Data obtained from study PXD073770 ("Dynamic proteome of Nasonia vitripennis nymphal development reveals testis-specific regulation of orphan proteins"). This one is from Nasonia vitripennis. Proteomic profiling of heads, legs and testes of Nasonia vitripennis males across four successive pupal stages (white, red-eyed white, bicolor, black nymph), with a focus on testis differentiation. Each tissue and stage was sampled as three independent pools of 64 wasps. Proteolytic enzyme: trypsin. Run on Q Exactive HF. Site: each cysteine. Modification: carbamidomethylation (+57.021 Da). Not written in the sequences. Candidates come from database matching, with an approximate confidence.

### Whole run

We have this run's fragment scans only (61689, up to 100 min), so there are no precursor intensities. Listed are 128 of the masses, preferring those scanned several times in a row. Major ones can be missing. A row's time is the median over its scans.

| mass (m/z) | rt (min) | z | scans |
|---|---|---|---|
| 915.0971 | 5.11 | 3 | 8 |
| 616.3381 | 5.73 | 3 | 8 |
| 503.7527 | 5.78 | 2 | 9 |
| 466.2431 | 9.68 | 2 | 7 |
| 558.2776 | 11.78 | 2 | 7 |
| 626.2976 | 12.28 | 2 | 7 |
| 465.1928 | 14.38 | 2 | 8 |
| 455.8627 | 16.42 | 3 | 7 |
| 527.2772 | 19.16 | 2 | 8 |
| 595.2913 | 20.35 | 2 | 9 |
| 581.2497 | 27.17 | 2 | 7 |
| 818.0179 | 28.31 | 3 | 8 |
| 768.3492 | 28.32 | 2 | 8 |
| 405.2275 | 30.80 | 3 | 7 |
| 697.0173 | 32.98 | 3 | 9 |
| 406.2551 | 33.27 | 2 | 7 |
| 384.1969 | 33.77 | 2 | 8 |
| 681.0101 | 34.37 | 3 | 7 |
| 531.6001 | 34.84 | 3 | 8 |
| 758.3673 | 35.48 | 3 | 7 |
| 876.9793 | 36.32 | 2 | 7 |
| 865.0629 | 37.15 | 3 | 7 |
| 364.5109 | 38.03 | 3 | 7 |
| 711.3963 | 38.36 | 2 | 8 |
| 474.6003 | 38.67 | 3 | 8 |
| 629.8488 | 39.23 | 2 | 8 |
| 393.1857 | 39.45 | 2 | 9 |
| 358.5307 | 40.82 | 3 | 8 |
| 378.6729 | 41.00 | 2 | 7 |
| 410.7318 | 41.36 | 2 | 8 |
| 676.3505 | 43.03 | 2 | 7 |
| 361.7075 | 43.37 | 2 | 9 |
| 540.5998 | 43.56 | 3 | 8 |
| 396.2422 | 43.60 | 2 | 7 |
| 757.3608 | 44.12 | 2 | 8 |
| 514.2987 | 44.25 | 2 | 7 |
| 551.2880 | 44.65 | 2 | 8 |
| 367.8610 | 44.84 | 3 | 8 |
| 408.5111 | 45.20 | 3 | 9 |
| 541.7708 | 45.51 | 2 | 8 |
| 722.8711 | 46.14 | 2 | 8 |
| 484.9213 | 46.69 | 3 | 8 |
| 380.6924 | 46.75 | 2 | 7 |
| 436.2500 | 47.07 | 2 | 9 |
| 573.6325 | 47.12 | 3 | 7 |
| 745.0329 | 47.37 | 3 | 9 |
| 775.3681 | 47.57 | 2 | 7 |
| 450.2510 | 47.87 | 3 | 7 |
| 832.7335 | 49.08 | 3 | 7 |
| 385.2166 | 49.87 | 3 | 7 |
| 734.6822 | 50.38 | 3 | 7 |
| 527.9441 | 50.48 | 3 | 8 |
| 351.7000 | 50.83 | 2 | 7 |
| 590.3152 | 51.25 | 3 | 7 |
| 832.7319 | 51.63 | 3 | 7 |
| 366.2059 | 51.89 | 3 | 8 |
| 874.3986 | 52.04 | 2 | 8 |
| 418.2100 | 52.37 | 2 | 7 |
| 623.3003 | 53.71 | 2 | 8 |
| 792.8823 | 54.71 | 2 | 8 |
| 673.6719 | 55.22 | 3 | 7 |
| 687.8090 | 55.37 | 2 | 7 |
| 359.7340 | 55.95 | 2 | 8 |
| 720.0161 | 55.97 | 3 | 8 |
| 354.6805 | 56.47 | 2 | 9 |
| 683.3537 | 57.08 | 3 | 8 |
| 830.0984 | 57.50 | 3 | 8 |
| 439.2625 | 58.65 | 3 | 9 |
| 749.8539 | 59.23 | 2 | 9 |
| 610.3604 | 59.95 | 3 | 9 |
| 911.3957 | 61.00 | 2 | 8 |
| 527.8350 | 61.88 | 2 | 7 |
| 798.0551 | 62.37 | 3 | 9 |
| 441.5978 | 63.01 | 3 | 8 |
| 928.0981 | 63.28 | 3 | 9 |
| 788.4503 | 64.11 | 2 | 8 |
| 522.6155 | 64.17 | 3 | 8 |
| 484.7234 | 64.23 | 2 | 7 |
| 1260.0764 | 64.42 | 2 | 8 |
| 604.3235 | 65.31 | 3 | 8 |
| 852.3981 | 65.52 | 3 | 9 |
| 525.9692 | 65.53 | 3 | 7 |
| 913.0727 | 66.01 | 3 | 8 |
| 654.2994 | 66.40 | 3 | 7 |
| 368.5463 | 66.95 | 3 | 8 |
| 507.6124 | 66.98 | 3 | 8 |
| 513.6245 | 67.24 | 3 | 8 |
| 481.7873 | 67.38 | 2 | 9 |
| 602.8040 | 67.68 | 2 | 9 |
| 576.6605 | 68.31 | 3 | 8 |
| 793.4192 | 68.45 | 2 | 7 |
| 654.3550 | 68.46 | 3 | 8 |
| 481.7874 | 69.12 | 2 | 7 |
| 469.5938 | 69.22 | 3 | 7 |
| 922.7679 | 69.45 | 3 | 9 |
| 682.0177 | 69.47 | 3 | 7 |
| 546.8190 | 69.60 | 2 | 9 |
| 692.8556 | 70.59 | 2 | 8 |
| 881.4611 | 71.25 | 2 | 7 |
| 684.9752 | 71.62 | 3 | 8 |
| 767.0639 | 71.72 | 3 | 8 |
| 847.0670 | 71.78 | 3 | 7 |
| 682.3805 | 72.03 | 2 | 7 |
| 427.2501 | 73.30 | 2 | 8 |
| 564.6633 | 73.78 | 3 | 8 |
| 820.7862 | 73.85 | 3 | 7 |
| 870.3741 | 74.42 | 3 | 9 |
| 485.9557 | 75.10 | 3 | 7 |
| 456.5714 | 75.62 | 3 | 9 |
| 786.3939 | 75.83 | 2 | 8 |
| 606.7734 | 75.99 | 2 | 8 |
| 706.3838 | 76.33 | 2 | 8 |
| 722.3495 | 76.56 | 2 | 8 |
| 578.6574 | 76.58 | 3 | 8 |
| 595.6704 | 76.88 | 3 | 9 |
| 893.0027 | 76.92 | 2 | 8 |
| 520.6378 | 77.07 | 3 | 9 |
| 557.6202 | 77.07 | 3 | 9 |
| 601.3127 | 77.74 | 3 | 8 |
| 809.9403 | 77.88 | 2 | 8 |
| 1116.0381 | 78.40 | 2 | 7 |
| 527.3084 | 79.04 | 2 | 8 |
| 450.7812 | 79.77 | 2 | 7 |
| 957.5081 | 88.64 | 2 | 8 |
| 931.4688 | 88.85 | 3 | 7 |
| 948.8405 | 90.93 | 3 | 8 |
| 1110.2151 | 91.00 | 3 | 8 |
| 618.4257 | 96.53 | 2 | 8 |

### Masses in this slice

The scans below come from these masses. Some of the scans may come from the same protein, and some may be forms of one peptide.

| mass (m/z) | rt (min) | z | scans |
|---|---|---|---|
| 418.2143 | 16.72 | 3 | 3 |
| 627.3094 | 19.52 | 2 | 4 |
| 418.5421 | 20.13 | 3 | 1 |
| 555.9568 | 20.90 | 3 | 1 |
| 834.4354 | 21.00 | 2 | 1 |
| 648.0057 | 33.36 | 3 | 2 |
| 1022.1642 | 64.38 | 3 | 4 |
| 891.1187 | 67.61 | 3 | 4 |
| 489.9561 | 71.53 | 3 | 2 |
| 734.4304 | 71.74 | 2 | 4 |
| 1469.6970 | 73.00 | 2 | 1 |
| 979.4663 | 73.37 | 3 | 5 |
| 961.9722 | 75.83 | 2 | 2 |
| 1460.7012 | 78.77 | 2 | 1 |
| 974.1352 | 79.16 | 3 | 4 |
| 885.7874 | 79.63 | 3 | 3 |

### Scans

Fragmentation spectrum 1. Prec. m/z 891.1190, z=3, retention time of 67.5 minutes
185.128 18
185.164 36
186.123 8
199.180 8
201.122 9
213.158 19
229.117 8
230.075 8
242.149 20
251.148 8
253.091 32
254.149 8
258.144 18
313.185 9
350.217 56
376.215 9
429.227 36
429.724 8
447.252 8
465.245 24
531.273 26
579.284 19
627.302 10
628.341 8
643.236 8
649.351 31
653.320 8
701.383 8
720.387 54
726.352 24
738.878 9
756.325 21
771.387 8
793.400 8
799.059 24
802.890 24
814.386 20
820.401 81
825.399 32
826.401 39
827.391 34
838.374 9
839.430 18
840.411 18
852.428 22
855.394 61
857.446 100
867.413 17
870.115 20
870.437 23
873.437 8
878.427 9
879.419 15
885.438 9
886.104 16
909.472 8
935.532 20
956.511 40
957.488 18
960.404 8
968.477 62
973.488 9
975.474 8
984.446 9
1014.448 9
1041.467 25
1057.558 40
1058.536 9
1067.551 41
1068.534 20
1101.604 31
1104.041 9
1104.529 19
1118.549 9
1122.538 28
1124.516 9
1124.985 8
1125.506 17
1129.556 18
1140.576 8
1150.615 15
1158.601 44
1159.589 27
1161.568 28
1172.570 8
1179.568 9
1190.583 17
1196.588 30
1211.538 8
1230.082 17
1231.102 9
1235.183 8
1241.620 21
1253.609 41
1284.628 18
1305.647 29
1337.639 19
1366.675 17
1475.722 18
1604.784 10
Peaks accounted for: 376.215: y3 | 447.252: y4 | 649.351: y6 | 720.387: y7 | 857.446: y8 | 429.227: y8^2 | 956.511: y9 | 1057.558: y10 | 1158.601: y11 | 1305.647: y12 | 653.320: y12^2 | 1475.722: y14 | 1604.784: y15 | 802.890: y15^2 | 852.428: y16^2 | 973.488: y18^2 | 1104.041: y20^2 | 1161.568: y21^2 | 1230.082: y22^2 | 213.158: b2 | 350.217: b3 | 465.245: b4 | 579.284: b5 | 726.352: b6 | 855.394: b7 | 968.477: b8 | 1067.551: b9 | 1196.588: b10 | 1253.609: b11 | 627.302: b11^2 | 1366.675: b12 | 258.144: y2-NH3 | 531.273: y5-NH3 | 839.430: y8-H2O | 840.411: y8-NH3 | 1140.576: y11-H2O | 1129.556: y21-CH4SO^2 | 838.374: b7-NH3 | 1179.568: b10-NH3 | 1104.529: b20-NH3^2 | 1190.583: b22-NH3^2 | 185.164: a2 | 885.438: prec-NH3^3 | 201.122: TV internal | 229.117: VE internal | 230.075: DN internal | 251.148: IH internal | 253.091: HD internal
Candidate sequences:
  VIHDNFEIVEGLM[Oxidation]TTVHATTATQK | confident

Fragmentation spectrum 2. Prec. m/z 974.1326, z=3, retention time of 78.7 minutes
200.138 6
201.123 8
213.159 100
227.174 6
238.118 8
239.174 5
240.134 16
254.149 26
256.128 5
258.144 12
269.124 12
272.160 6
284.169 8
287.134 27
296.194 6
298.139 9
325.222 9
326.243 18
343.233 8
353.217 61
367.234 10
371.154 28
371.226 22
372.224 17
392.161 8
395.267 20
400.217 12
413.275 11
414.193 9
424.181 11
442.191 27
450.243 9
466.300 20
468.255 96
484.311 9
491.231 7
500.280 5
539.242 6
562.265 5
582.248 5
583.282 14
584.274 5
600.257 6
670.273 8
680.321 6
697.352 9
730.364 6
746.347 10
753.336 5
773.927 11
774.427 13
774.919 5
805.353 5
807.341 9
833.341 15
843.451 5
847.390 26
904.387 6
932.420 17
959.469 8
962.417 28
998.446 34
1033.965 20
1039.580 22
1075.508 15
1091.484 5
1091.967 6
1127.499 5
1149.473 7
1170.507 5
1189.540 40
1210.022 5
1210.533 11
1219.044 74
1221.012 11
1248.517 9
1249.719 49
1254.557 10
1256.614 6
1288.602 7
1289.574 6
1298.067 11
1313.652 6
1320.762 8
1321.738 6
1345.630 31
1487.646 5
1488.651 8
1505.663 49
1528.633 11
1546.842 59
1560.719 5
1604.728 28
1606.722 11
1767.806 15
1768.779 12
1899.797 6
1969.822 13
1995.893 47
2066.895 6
Peaks accounted for: 284.169: y2 | 468.255: y4 | 583.282: y5 | 746.347: y6 | 847.390: y7 | 962.417: y8 | 1075.508: y9 | 1189.540: y10 | 1288.602: y11 | 1345.630: y12 | 1505.663: y13 | 753.336: y13^2 | 1604.728: y14 | 1767.806: y15 | 1995.893: y17 | 998.446: y17^2 | 2066.895: y18 | 1033.965: y18^2 | 1091.484: y19^2 | 1170.507: y21^2 | 1219.044: y22^2 | 1254.557: y23^2 | 1298.067: y24^2 | 213.159: b2 | 326.243: b3 | 413.275: b4 | 484.311: b5 | 450.243: y4-H2O | 1487.646: y13-H2O | 1488.651: y13-NH3 | 1210.022: y22-H2O^2 | 1210.533: y22-NH3^2 | 1289.574: y24-NH3^2 | 395.267: b4-H2O | 466.300: b5-H2O | 201.123: IS internal | 227.174: II internal | 238.118: SAP-H2O internal | 254.149: ISA-H2O internal | 256.128: SAP internal | 272.160: ISA internal | 371.154: PSAD internal | 392.161: PMY internal | 442.191: PSADA internal | 491.231: PMYV internal | 539.242: PSADAP internal
Candidate sequences:
  VIISAPSADAPMYVCGVNLDTYDPSHK | confident
Another precursor seems to contribute: ATNLPEAPLPVIETPEVR, 2+, precursor 973.54. Ions: 287.134: b3 | 400.217: b4 | 500.280: y4 | 697.352: b7 | 843.451: y7 | 1039.580: y9 | 1546.842: y14

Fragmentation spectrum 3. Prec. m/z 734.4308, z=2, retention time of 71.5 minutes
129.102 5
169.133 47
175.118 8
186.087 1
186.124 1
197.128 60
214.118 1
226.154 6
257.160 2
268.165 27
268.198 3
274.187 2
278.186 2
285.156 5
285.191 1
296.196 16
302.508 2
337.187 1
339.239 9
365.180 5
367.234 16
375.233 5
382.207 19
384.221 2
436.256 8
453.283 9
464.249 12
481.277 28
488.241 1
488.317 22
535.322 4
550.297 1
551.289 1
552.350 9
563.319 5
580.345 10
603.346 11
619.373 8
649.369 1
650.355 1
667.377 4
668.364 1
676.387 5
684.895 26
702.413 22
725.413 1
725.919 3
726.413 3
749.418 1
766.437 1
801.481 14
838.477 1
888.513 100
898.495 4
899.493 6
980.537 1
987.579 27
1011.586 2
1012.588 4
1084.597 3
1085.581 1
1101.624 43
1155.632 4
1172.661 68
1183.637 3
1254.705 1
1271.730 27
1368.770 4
Peaks accounted for: 175.118: y1 | 274.187: y2 | 375.233: y3 | 488.317: y4 | 603.346: y5 | 702.413: y6 | 801.481: y7 | 888.513: y8 | 987.579: y9 | 1101.624: y10 | 1172.661: y11 | 1271.730: y12 | 1368.770: y13 | 684.895: y13^2 | 197.128: b2 | 296.196: b3 | 367.234: b4 | 481.277: b5 | 580.345: b6 | 667.377: b7 | 766.437: b8 | 980.537: b10 | 257.160: y2-NH3 | 1084.597: y10-NH3 | 1155.632: y11-NH3 | 1254.705: y12-NH3 | 676.387: y13-NH3^2 | 278.186: b3-H2O | 464.249: b5-NH3 | 563.319: b6-NH3 | 649.369: b7-H2O | 650.355: b7-NH3 | 749.418: b8-NH3 | 169.133: a2 | 268.198: a3 | 339.239: a4 | 453.283: a5 | 552.350: a6 | 725.919: prec-NH3^2 | 186.087: AN internal | 186.124: NV-CO internal | 214.118: NV internal | 268.165: PVA internal | 285.156: VAN internal | 382.207: PVAN internal | 384.221: VANV internal
Candidate sequences:
  VPVANVSVVDLTVR | confident

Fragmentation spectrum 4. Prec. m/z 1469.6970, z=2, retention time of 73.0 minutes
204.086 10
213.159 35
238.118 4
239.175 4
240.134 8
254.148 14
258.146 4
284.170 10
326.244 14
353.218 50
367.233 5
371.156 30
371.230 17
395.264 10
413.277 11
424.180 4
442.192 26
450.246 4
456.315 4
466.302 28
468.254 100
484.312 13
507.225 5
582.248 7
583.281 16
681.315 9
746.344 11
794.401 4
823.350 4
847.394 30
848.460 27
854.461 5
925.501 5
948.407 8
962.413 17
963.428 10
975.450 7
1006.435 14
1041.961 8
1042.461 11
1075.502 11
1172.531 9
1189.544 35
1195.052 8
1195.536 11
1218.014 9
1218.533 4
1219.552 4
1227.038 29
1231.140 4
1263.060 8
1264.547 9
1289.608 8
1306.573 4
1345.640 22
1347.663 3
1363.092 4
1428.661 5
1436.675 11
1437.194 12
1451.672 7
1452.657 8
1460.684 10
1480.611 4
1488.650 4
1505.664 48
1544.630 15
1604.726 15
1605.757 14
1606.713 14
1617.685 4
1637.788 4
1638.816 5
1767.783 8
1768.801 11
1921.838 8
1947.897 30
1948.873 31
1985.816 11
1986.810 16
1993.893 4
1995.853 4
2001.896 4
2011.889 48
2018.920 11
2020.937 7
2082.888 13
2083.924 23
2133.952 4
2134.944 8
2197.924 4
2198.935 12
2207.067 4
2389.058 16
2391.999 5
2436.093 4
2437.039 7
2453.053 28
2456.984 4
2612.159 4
Peaks accounted for: 284.170: y2 | 468.254: y4 | 583.281: y5 | 746.344: y6 | 847.394: y7 | 962.413: y8 | 1075.502: y9 | 1189.544: y10 | 1345.640: y12 | 1505.664: y13 | 1604.726: y14 | 1767.783: y15 | 2011.889: y17 | 1006.435: y17^2 | 2082.888: y18 | 1041.961: y18^2 | 2197.924: y19 | 2453.053: y22 | 1227.038: y22^2 | 213.159: b2 | 326.244: b3 | 413.277: b4 | 484.312: b5 | 854.461: b9 | 925.501: b10 | 450.246: y4-H2O | 1172.531: y10-NH3 | 1488.650: y13-NH3 | 1993.893: y17-H2O | 2018.920: y18-CH4SO | 2133.952: y19-CH4SO | 2389.058: y22-CH4SO | 1218.014: y22-H2O^2 | 1218.533: y22-NH3^2 | 395.264: b4-H2O | 466.302: b5-H2O | 456.315: a5 | 371.156: PSAD internal | 442.192: PSADA internal | 507.225: PM[Oxidation]YV internal | 1042.461: y18^2 iso1 | 1768.801: y15 iso1 | 2134.944: y19-CH4SO iso1 | 2198.935: y19 iso1
Candidate sequences:
  VIISAPSADAPM[Oxidation]YVCGVNLDTYDPSHK isolated at M+2 | confident

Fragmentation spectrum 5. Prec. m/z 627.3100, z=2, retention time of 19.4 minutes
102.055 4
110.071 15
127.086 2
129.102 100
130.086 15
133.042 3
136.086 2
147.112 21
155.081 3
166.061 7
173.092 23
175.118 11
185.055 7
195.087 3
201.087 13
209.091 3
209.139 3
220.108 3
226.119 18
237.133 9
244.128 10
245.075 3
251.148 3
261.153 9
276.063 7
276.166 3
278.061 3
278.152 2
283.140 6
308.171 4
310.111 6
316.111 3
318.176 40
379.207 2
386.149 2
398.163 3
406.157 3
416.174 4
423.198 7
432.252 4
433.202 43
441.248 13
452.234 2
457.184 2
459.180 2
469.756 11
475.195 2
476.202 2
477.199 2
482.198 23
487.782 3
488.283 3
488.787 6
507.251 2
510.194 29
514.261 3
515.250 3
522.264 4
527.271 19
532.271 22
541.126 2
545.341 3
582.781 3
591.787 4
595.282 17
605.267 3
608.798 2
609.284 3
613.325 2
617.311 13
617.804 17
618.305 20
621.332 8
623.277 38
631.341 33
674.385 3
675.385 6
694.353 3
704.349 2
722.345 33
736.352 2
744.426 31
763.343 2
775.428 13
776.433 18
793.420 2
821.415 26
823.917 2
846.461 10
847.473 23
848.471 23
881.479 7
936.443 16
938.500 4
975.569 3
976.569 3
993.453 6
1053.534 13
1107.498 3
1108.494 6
Peaks accounted for: 147.112: y1 | 261.153: y2 | 318.176: y3 | 433.202: y4 | 532.271: y5 | 631.341: y6 | 744.426: y7 | 881.479: y8 | 441.248: y8^2 | 938.500: y9 | 469.756: y9^2 | 1053.534: y10 | 527.271: y10^2 | 591.787: y11^2 | 201.087: b2 | 316.111: b3 | 510.194: b5 | 623.277: b6 | 722.345: b7 | 821.415: b8 | 936.443: b9 | 993.453: b10 | 1107.498: b11 | 129.102: y1-H2O | 130.086: y1-NH3 | 244.128: y2-NH3 | 416.174: y4-NH3 | 515.250: y5-NH3 | 582.781: y11-H2O^2 | 605.267: b6-H2O | 173.092: a2 | 482.198: a5 | 595.282: a6 | 694.353: a7 | 793.420: a8 | 618.305: prec-H2O^2 | 195.087: GH internal | 245.075: ED internal | 251.148: HL internal | 308.171: GHL internal | 310.111: DGH internal | 423.198: DGHL internal | 102.055: immonium E | 110.071: immonium H
Candidate sequences:
  AEDGHLVVN[Deamidated]GNK | confident

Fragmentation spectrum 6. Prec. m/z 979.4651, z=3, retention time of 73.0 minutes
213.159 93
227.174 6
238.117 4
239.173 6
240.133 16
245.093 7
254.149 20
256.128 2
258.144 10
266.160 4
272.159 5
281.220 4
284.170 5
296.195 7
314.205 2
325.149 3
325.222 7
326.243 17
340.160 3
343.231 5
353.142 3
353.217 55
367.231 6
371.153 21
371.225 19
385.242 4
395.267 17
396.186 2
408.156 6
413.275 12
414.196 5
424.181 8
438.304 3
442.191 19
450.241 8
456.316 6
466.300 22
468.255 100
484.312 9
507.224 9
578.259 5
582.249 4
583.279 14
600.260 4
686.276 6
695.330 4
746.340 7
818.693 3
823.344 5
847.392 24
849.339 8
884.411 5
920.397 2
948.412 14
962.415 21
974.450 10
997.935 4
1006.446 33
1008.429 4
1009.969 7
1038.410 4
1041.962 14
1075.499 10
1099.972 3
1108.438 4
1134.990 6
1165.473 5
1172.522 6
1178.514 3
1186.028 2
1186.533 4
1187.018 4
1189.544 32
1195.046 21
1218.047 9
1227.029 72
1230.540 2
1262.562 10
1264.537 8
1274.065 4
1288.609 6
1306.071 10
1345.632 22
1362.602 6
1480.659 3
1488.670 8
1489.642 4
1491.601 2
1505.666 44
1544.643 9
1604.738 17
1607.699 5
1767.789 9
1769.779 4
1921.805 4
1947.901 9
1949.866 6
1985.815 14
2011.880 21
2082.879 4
Against scan 2, the neutral mass is about 16.00 Da heavier. Recurring here: that scan's y8, y9, y10, y11, y12, y13, y14 and y15. Moved by the same mass, divided by the ion's charge: scan 2's y17 to 2011.880, y17^2 to 1006.446, y18^2 to 1041.962, y21^2 to 1178.514, y22^2 to 1227.029.
Peaks accounted for: 284.170: y2 | 468.255: y4 | 583.279: y5 | 746.340: y6 | 847.392: y7 | 962.415: y8 | 1075.499: y9 | 1189.544: y10 | 1288.609: y11 | 1345.632: y12 | 1505.666: y13 | 1604.738: y14 | 1767.789: y15 | 884.411: y15^2 | 2011.880: y17 | 1006.446: y17^2 | 1041.962: y18^2 | 1134.990: y20^2 | 1178.514: y21^2 | 1227.029: y22^2 | 1262.562: y23^2 | 1306.071: y24^2 | 1362.602: y25^2 | 213.159: b2 | 326.243: b3 | 413.275: b4 | 484.312: b5 | 266.160: y2-H2O | 450.241: y4-H2O | 1172.522: y10-NH3 | 974.450: y17-CH4SO^2 | 997.935: y17-NH3^2 | 1009.969: y18-CH4SO^2 | 1218.047: y22-H2O^2 | 1274.065: y24-CH4SO^2 | 395.267: b4-H2O | 466.300: b5-H2O | 456.316: a5 | 227.174: II internal | 238.117: SAP-H2O internal | 245.093: PM[Oxidation] internal | 254.149: ISA-H2O internal | 256.128: SAP internal | 272.159: ISA internal | 296.195: IIS-H2O internal | 314.205: IIS internal | 371.153: PSAD internal | 385.242: IISA internal | 408.156: PM[Oxidation]Y internal | 442.191: PSADA internal | 507.224: PM[Oxidation]YV internal
Candidate sequences:
  VIISAPSADAPM[Oxidation]YVCGVNLDTYDPSHK | confident

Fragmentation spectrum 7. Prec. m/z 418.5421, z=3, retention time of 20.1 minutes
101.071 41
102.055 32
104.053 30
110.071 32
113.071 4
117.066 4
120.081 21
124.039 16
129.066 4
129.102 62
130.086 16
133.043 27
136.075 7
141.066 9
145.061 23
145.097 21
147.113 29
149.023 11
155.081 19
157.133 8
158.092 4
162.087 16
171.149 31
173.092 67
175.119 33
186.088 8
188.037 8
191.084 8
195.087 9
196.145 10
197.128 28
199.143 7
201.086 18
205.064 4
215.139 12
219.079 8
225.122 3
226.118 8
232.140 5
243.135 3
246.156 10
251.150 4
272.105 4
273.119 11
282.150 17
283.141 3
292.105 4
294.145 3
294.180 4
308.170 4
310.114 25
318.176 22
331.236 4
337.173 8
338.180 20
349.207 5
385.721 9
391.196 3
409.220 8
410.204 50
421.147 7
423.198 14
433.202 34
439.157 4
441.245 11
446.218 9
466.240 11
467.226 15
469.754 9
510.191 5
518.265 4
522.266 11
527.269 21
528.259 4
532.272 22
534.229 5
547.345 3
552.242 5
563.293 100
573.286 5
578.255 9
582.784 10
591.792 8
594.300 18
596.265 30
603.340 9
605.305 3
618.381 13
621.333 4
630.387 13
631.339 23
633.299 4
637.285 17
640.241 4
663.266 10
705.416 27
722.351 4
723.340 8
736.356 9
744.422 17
Same neutral mass as scan 5, at another charge. The peaks in common include that scan's y4, y5, y6, y7, y8^2, y9^2, y10^2 and y11^2.
Peaks accounted for: 147.113: y1 | 318.176: y3 | 433.202: y4 | 532.272: y5 | 631.339: y6 | 744.422: y7 | 441.245: y8^2 | 469.754: y9^2 | 527.269: y10^2 | 591.792: y11^2 | 201.086: b2 | 510.191: b5 | 722.351: b7 | 129.102: y1-H2O | 130.086: y1-NH3 | 518.265: y10-H2O^2 | 582.784: y11-H2O^2 | 173.092: a2 | 308.170: GHL internal | 310.114: DGH internal | 423.198: DGHL internal | 439.157: EDGH internal | 102.055: immonium E | 110.071: immonium H
Candidate sequences:
  AEDGHLVVN[Deamidated]GNK | confident

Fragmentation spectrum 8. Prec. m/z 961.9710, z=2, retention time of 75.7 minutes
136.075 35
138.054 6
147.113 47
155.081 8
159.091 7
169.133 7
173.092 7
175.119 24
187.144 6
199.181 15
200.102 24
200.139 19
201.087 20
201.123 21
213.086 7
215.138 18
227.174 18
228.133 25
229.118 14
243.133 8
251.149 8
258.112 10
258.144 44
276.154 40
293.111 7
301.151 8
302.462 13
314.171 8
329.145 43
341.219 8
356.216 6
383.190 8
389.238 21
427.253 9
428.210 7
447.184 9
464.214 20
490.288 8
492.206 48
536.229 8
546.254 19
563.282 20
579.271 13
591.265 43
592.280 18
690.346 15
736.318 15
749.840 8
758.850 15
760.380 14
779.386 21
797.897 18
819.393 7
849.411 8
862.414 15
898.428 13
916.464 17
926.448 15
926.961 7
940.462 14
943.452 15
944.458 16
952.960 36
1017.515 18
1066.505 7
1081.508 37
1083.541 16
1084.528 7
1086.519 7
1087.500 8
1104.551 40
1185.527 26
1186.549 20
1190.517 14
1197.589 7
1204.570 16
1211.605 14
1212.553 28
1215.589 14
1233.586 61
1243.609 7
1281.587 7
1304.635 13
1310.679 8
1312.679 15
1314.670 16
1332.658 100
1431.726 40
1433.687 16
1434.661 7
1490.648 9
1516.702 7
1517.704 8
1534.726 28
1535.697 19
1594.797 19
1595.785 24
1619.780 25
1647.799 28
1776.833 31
Peaks accounted for: no ion series assigned
Candidate sequences: no peptide assigned

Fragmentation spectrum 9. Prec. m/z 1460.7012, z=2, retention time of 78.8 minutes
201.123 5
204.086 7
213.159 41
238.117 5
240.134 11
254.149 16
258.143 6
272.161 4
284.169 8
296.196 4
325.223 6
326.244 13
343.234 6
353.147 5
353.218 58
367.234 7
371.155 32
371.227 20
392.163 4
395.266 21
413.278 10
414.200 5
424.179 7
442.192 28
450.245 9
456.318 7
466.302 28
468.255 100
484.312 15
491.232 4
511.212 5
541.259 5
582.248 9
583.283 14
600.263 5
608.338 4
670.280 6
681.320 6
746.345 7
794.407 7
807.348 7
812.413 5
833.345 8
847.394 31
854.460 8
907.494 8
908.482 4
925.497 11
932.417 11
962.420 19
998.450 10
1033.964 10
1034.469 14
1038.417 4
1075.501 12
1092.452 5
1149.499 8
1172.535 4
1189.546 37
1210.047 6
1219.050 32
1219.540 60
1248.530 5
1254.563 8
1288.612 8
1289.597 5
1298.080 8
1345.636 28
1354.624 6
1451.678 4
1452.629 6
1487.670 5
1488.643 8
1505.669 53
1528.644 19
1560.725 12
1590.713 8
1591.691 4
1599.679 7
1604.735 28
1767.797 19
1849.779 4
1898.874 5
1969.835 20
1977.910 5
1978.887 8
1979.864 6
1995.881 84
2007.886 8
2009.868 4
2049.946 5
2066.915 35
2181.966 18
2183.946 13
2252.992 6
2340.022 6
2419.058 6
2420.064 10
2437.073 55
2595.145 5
The same neutral mass as scan 2, in a different charge state and at about the same time. The peaks in common include that scan's y15, y17, y17^2, y18, y18^2, y22^2, y23^2 and y24^2.
Peaks accounted for: 284.169: y2 | 468.255: y4 | 583.283: y5 | 746.345: y6 | 847.394: y7 | 962.420: y8 | 1075.501: y9 | 1189.546: y10 | 1288.612: y11 | 1345.636: y12 | 1505.669: y13 | 1604.735: y14 | 1767.797: y15 | 1995.881: y17 | 998.450: y17^2 | 2066.915: y18 | 1033.964: y18^2 | 2181.966: y19 | 2252.992: y20 | 2340.022: y21 | 2437.073: y22 | 1219.050: y22^2 | 1254.563: y23^2 | 2595.145: y24 | 1298.080: y24^2 | 1354.624: y25^2 | 213.159: b2 | 326.244: b3 | 413.278: b4 | 484.312: b5 | 854.460: b9 | 925.497: b10 | 450.245: y4-H2O | 1488.643: y13-NH3 | 2419.058: y22-H2O | 2420.064: y22-NH3 | 1210.047: y22-H2O^2 | 395.266: b4-H2O | 466.302: b5-H2O | 907.494: b10-H2O | 456.318: a5 | 1451.678: prec-H2O^2 | 201.123: IS internal | 254.149: ISA-H2O internal | 272.161: ISA internal | 371.155: PSAD internal | 392.163: PMY internal | 442.192: PSADA internal | 491.232: PMYV internal | 1034.469: y18^2 iso1
Candidate sequences:
  VIISAPSADAPMYVCGVNLDTYDPSHK | confident

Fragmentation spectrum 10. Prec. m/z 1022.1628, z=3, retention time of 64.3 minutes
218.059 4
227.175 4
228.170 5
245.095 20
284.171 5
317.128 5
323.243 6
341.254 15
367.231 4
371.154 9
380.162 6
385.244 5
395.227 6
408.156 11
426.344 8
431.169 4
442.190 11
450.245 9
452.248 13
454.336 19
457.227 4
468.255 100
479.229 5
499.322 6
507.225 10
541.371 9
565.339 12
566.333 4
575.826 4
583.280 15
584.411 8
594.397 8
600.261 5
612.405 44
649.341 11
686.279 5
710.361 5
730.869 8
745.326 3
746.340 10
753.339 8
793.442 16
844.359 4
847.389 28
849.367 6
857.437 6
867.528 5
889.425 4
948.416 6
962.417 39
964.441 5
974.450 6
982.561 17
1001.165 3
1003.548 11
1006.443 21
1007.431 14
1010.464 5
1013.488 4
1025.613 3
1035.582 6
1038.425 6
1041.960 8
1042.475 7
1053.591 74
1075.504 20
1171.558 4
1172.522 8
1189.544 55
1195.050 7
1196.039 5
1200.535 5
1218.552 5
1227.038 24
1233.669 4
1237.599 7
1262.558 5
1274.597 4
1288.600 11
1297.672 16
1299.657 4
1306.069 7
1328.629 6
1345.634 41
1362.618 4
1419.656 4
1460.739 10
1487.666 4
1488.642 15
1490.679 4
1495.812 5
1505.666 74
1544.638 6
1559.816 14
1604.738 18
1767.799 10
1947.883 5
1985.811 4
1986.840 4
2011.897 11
Compared with scan 6, this peptide measures about 128.09 Da heavier. Shared peaks include scan 6's y15, y17, y17^2, y18^2, y22^2, y23^2, y24^2 and y25^2. Shifted by that mass: that scan's b2 to 341.254 (b3 here), b3 to 454.336 (b4 here), b4 to 541.371 (b5 here), b5 to 612.405 (b6 here).
Peaks accounted for: 284.171: y2 | 468.255: y4 | 583.280: y5 | 746.340: y6 | 847.389: y7 | 962.417: y8 | 1075.504: y9 | 1189.544: y10 | 1288.600: y11 | 1345.634: y12 | 1505.666: y13 | 753.339: y13^2 | 1604.738: y14 | 1767.799: y15 | 2011.897: y17 | 1006.443: y17^2 | 1041.960: y18^2 | 1227.038: y22^2 | 1262.558: y23^2 | 1306.069: y24^2 | 1362.618: y25^2 | 228.170: b2 | 341.254: b3 | 454.336: b4 | 541.371: b5 | 612.405: b6 | 867.528: b9 | 982.561: b10 | 1053.591: b11 | 575.826: b12^2 | 1297.672: b13 | 649.341: b13^2 | 1460.739: b14 | 730.869: b14^2 | 1559.816: b15 | 450.245: y4-H2O | 1172.522: y10-NH3 | 1487.666: y13-H2O | 1488.642: y13-NH3 | 1947.883: y17-CH4SO | 974.450: y17-CH4SO^2 | 323.243: b3-H2O | 594.397: b6-H2O | 1035.582: b11-H2O | 1495.812: b15-CH4SO | 426.344: a4 | 584.411: a6 | 218.059: CG internal | 227.175: II internal | 245.095: PM[Oxidation] internal | 317.128: VCG internal | 371.154: PSAD internal | 385.244: IISA internal | 408.156: PM[Oxidation]Y internal | 431.169: CGVN internal | 442.190: PSADA internal | 507.225: PM[Oxidation]YV internal
Candidate sequences:
  KVIISAPSADAPM[Oxidation]YVCGVNLDTYDPSHK | confident

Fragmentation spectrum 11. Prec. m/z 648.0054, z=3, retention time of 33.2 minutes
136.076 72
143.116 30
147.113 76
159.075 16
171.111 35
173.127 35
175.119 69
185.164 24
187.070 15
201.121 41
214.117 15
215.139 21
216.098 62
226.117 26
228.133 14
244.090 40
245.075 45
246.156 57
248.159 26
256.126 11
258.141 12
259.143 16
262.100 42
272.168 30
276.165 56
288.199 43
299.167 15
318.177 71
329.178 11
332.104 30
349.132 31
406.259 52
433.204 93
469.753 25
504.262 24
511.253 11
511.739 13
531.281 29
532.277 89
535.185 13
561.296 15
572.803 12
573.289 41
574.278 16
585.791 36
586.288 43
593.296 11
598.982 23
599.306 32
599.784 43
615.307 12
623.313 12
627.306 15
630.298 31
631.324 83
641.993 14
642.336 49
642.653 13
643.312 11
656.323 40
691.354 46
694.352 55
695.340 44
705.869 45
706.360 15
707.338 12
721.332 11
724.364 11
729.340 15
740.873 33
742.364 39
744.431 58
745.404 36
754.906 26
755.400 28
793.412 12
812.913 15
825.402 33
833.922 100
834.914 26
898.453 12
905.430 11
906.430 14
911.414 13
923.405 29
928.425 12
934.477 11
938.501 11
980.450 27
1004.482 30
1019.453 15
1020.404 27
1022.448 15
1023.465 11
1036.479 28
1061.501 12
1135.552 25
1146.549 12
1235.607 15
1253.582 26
Compared with scan 5, the neutral mass is about 688.39 Da heavier. Shared peaks include scan 5's y1, y3, y4, y5, y7, y9 and y9^2.
Peaks accounted for: 147.113: y1 | 318.177: y3 | 433.204: y4 | 532.277: y5 | 744.431: y7 | 938.501: y9 | 469.753: y9^2 | 627.306: y12^2 | 691.354: y13^2 | 833.922: y16^2 | 598.982: y17^3 | 276.165: b2 | 561.296: b5 | 705.869: b13^2 | 755.400: b14^2 | 812.913: b15^2 | 898.453: b17^2 | 1235.607: y12-H2O | 825.402: y16-NH3^2 | 259.143: b2-NH3 | 641.993: prec-H2O^3 | 642.336: prec-NH3^3 | 329.178: KAE internal
Candidate sequences:
  FKGEVKAEDGHLVVN[Deamidated]GNK | confident

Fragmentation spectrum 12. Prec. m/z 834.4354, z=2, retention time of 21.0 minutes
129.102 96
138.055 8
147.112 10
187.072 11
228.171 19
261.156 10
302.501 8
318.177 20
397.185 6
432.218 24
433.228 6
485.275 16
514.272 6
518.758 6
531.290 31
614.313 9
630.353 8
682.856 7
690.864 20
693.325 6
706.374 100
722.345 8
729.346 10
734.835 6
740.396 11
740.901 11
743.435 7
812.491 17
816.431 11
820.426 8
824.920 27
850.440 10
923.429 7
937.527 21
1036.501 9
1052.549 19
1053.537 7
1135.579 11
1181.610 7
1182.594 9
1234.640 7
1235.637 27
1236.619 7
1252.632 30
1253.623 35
Peaks accounted for: 147.112: y1 | 261.156: y2 | 318.177: y3 | 432.218: y4 | 531.290: y5 | 630.353: y6 | 743.435: y7 | 937.527: y9 | 1052.549: y10 | 1181.610: y11 | 1252.632: y12 | 690.864: y13^2 | 740.396: y14^2 | 187.072: b2 | 485.275: b5 | 614.313: b6 | 729.346: b7 | 923.429: b9 | 1036.501: b10 | 518.758: b10^2 | 1135.579: b11 | 1234.640: b12 | 129.102: y1-H2O | 514.272: y5-NH3 | 824.920: prec-NH3^2 | 228.171: VK internal | 740.901: y14^2 iso1 | 1235.637: b12 iso1
Candidate sequences:
  GEVKAEDGHLVVNGNK isolated at M+2 | confident

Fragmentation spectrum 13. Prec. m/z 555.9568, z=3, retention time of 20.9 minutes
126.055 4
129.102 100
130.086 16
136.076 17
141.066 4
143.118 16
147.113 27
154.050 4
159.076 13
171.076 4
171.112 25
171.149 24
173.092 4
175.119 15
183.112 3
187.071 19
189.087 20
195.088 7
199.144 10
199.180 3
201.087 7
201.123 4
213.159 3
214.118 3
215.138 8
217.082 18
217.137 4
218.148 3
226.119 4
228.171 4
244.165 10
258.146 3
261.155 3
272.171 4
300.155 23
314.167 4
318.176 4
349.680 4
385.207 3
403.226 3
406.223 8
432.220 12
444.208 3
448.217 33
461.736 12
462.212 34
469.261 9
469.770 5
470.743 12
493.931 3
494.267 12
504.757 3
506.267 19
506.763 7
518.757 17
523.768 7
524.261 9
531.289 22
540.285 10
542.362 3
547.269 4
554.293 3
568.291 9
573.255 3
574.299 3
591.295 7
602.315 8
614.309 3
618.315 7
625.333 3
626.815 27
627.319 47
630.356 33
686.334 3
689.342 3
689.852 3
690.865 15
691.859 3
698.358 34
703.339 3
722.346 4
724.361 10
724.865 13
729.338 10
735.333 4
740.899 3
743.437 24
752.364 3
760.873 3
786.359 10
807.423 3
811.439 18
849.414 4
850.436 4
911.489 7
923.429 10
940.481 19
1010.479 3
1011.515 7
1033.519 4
Against scan 5, the neutral mass is about 412.24 Da heavier. Recurring here: scan 5's y1, y2 and y3.
Peaks accounted for: 147.113: y1 | 261.155: y2 | 318.176: y3 | 432.220: y4 | 531.289: y5 | 630.356: y6 | 743.437: y7 | 469.261: y9^2 | 591.295: y11^2 | 626.815: y12^2 | 690.865: y13^2 | 493.931: y14^3 | 187.071: b2 | 614.309: b6 | 729.338: b7 | 786.359: b8 | 923.429: b9 | 462.212: b9^2 | 518.757: b10^2 | 568.291: b11^2 | 129.102: y1-H2O | 130.086: y1-NH3 | 159.076: a2 | 258.146: a3 | 444.208: KAED internal
Candidate sequences:
  GEVKAEDGHLVVNGNK | confident

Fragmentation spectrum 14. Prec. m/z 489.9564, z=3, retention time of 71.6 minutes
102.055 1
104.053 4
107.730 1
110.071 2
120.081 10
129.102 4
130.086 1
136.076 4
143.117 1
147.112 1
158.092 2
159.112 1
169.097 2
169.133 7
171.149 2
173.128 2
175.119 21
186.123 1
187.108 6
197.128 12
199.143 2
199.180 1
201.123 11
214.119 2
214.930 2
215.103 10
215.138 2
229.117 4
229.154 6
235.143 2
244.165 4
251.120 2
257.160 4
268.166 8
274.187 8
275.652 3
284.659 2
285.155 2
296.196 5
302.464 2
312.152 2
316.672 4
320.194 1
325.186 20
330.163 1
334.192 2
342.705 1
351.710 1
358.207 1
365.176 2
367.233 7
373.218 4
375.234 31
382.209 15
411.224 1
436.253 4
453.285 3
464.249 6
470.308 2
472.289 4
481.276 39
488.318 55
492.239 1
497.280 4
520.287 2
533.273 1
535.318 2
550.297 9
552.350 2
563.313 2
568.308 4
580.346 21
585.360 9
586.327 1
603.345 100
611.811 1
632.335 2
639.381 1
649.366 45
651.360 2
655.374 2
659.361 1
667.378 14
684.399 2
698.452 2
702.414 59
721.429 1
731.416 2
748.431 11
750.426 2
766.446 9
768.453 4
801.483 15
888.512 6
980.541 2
The same neutral mass as scan 3, at another charge and at about the same time. Shared peaks include that scan's y1, y2, y3, y4, y5, y6, y7 and y8.
Peaks accounted for: 175.119: y1 | 274.187: y2 | 375.234: y3 | 488.318: y4 | 603.345: y5 | 702.414: y6 | 351.710: y6^2 | 801.483: y7 | 888.512: y8 | 197.128: b2 | 296.196: b3 | 367.233: b4 | 481.276: b5 | 580.346: b6 | 667.378: b7 | 766.446: b8 | 980.541: b10 | 158.092: y1-NH3 | 257.160: y2-NH3 | 358.207: y3-NH3 | 470.308: y4-H2O | 684.399: y6-H2O | 342.705: y6-H2O^2 | 464.249: b5-NH3 | 563.313: b6-NH3 | 649.366: b7-H2O | 748.431: b8-H2O | 169.133: a2 | 453.285: a5 | 552.350: a6 | 639.381: a7 | 159.112: VS-CO internal | 169.097: VS-H2O internal | 171.149: VV-CO internal | 173.128: TV-CO internal | 186.123: NV-CO internal | 187.108: VS internal | 199.143: VV internal | 201.123: TV internal | 214.119: NV internal | 215.103: VD internal | 215.138: LT internal | 229.117: DL internal | 268.166: PVA internal | 285.155: VAN internal | 312.152: DLT-H2O internal | 330.163: DLT internal | 382.209: PVAN internal | 568.308: PVANVS internal
Candidate sequences:
  VPVANVSVVDLTVR | confident

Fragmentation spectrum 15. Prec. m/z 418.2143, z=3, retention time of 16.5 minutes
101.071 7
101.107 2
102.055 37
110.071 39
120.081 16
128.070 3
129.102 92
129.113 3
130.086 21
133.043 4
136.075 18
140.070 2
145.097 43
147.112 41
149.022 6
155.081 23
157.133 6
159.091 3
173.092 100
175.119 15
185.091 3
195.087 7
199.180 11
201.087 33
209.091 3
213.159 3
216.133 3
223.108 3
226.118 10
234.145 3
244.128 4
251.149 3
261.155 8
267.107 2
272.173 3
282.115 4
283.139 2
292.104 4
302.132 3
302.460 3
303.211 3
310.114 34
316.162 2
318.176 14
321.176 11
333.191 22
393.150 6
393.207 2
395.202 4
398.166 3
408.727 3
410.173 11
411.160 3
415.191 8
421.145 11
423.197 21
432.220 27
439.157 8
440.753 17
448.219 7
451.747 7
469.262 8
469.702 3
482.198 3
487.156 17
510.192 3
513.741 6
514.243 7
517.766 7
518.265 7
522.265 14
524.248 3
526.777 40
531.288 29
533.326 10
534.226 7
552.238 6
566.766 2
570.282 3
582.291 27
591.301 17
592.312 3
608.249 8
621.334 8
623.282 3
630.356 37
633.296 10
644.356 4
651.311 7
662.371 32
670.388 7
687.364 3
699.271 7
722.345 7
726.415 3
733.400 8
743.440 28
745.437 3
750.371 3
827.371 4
Against scan 7, the neutral mass is about 0.98 Da lighter. Recurring here: that scan's b2, b5, b7, y1 and y3. Moved by the same mass, divided by the ion's charge: scan 7's y4 to 432.220, y5 to 531.288, y6 to 630.356, y7 to 743.440, y8^2 to 440.753.
Peaks accounted for: 147.112: y1 | 261.155: y2 | 318.176: y3 | 432.220: y4 | 531.288: y5 | 630.356: y6 | 743.440: y7 | 440.753: y8^2 | 469.262: y9^2 | 526.777: y10^2 | 591.301: y11^2 | 201.087: b2 | 510.192: b5 | 623.282: b6 | 722.345: b7 | 129.102: y1-H2O | 130.086: y1-NH3 | 244.128: y2-NH3 | 415.191: y4-NH3 | 726.415: y7-NH3 | 517.766: y10-H2O^2 | 518.265: y10-NH3^2 | 582.291: y11-H2O^2 | 173.092: a2 | 482.198: a5 | 195.087: GH internal | 213.159: LV internal | 251.149: HL internal | 310.114: DGH internal | 423.197: DGHL internal | 439.157: EDGH internal | 101.107: immonium K | 102.055: immonium E | 110.071: immonium H
Candidate sequences:
  AEDGHLVVNGNK | confident

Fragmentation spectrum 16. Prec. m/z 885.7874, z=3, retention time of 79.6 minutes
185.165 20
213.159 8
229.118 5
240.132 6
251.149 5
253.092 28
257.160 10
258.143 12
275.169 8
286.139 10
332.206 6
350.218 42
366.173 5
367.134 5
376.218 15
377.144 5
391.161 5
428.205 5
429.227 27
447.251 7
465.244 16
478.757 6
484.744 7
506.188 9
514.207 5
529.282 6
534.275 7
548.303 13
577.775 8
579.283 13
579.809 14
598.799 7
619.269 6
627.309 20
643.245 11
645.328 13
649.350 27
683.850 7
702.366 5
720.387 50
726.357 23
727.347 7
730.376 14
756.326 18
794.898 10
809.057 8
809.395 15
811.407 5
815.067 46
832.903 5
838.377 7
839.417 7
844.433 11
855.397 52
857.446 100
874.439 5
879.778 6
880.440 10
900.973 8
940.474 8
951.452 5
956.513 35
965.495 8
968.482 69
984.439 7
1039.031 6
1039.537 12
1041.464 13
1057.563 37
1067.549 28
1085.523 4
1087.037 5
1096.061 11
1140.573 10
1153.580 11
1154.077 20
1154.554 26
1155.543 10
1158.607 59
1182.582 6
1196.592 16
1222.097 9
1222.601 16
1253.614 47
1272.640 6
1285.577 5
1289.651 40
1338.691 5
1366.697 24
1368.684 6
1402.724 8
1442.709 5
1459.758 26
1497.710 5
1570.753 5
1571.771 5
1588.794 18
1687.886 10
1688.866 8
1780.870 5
Relative to scan 1, this peptide measures about 15.99 Da lighter. Recurring here: that scan's y4, y6, y7, y8, y8^2, y9, y10 and y11. Moved by the same mass, divided by the ion's charge: that scan's y12 to 1289.651, y12^2 to 645.328, y14 to 1459.758, y15 to 1588.794, y15^2 to 794.898.
Peaks accounted for: 275.169: y2 | 376.218: y3 | 447.251: y4 | 548.303: y5 | 649.350: y6 | 720.387: y7 | 857.446: y8 | 429.227: y8^2 | 956.513: y9 | 478.757: y9^2 | 1057.563: y10 | 529.282: y10^2 | 1158.607: y11 | 579.809: y11^2 | 1289.651: y12 | 645.328: y12^2 | 1402.724: y13 | 1459.758: y14 | 730.376: y14^2 | 1588.794: y15 | 794.898: y15^2 | 1687.886: y16 | 844.433: y16^2 | 900.973: y17^2 | 965.495: y18^2 | 1039.031: y19^2 | 1096.061: y20^2 | 1153.580: y21^2 | 1222.097: y22^2 | 815.067: y22^3 | 213.159: b2 | 350.218: b3 | 465.244: b4 | 579.283: b5 | 726.357: b6 | 855.397: b7 | 428.205: b7^2 | 968.482: b8 | 484.744: b8^2 | 1067.549: b9 | 534.275: b9^2 | 1196.592: b10 | 598.799: b10^2 | 1253.614: b11 | 627.309: b11^2 | 1366.697: b12 | 683.850: b12^2 | 1140.573: b21^2 | 257.160: y2-H2O | 258.143: y2-NH3 | 702.366: y7-H2O | 1039.537: y10-H2O | 1272.640: y12-NH3 | 1442.709: y14-NH3 | 1571.771: y15-NH3 | 1087.037: y20-H2O^2 | 332.206: b3-H2O | 838.377: b7-NH3 | 951.452: b8-NH3 | 1780.870: b16-H2O | 1182.582: b22-NH3^2 | 185.165: a2 | 879.778: prec-H2O^3 | 229.118: VE internal | 251.149: IH internal | 253.092: HD internal | 286.139: VEG internal | 366.173: IHD internal | 367.134: HDN internal | 377.144: DNF internal | 391.161: NFE internal | 506.188: DNFE internal | 1154.077: y21^2 iso1 | 1222.601: y22^2 iso1
Candidate sequences:
  VIHDNFEIVEGLMTTVHATTATQK | confident

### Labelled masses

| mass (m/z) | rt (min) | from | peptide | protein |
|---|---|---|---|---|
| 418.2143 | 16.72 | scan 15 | AEDGHLVVNGNK | Glyceraldehyde-3-phosphate dehydrogenase (A0A7M7QU19) |
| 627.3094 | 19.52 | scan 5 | AEDGHLVVN[Deamidated]GNK | Glyceraldehyde-3-phosphate dehydrogenase (A0A7M7QU19) |
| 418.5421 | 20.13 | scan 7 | AEDGHLVVN[Deamidated]GNK | Glyceraldehyde-3-phosphate dehydrogenase (A0A7M7QU19) |
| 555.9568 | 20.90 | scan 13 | GEVKAEDGHLVVNGNK | Glyceraldehyde-3-phosphate dehydrogenase (A0A7M7QU19) |
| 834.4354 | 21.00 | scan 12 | GEVKAEDGHLVVNGNK isolated at M+2 | Glyceraldehyde-3-phosphate dehydrogenase (A0A7M7QU19) |
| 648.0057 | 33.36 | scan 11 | FKGEVKAEDGHLVVN[Deamidated]GNK | Glyceraldehyde-3-phosphate dehydrogenase (A0A7M7QU19) |
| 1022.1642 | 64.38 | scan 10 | KVIISAPSADAPM[Oxidation]YVCGVNLDTYDPSHK | Glyceraldehyde-3-phosphate dehydrogenase (A0A7M7QU19) |
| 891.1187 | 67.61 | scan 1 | VIHDNFEIVEGLM[Oxidation]TTVHATTATQK | Glyceraldehyde-3-phosphate dehydrogenase (A0A7M7QU19) |
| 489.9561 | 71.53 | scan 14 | VPVANVSVVDLTVR | Glyceraldehyde-3-phosphate dehydrogenase (A0A7M7QU19) |
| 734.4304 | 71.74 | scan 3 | VPVANVSVVDLTVR | Glyceraldehyde-3-phosphate dehydrogenase (A0A7M7QU19) |
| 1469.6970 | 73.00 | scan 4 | VIISAPSADAPM[Oxidation]YVCGVNLDTYDPSHK isolated at M+2 | Glyceraldehyde-3-phosphate dehydrogenase (A0A7M7QU19) |
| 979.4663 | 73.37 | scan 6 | VIISAPSADAPM[Oxidation]YVCGVNLDTYDPSHK | Glyceraldehyde-3-phosphate dehydrogenase (A0A7M7QU19) |
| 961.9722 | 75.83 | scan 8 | no label | - |
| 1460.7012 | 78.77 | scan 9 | VIISAPSADAPMYVCGVNLDTYDPSHK | Glyceraldehyde-3-phosphate dehydrogenase (A0A7M7QU19) |
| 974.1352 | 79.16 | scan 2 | VIISAPSADAPMYVCGVNLDTYDPSHK | Glyceraldehyde-3-phosphate dehydrogenase (A0A7M7QU19) |
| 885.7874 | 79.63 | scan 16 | VIHDNFEIVEGLMTTVHATTATQK | Glyceraldehyde-3-phosphate dehydrogenase (A0A7M7QU19) |

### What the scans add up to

- Scans 1, 2, 3, 4, 5, 6, 7, 9, 10, 11, 12, 13, 14, 15 and 16: 7 peptides of Glyceraldehyde-3-phosphate dehydrogenase (100118170, A0A7M7QU19). These scans cover residues 53-70, 115-142, 160-183 and 232-245 of its 334 residues.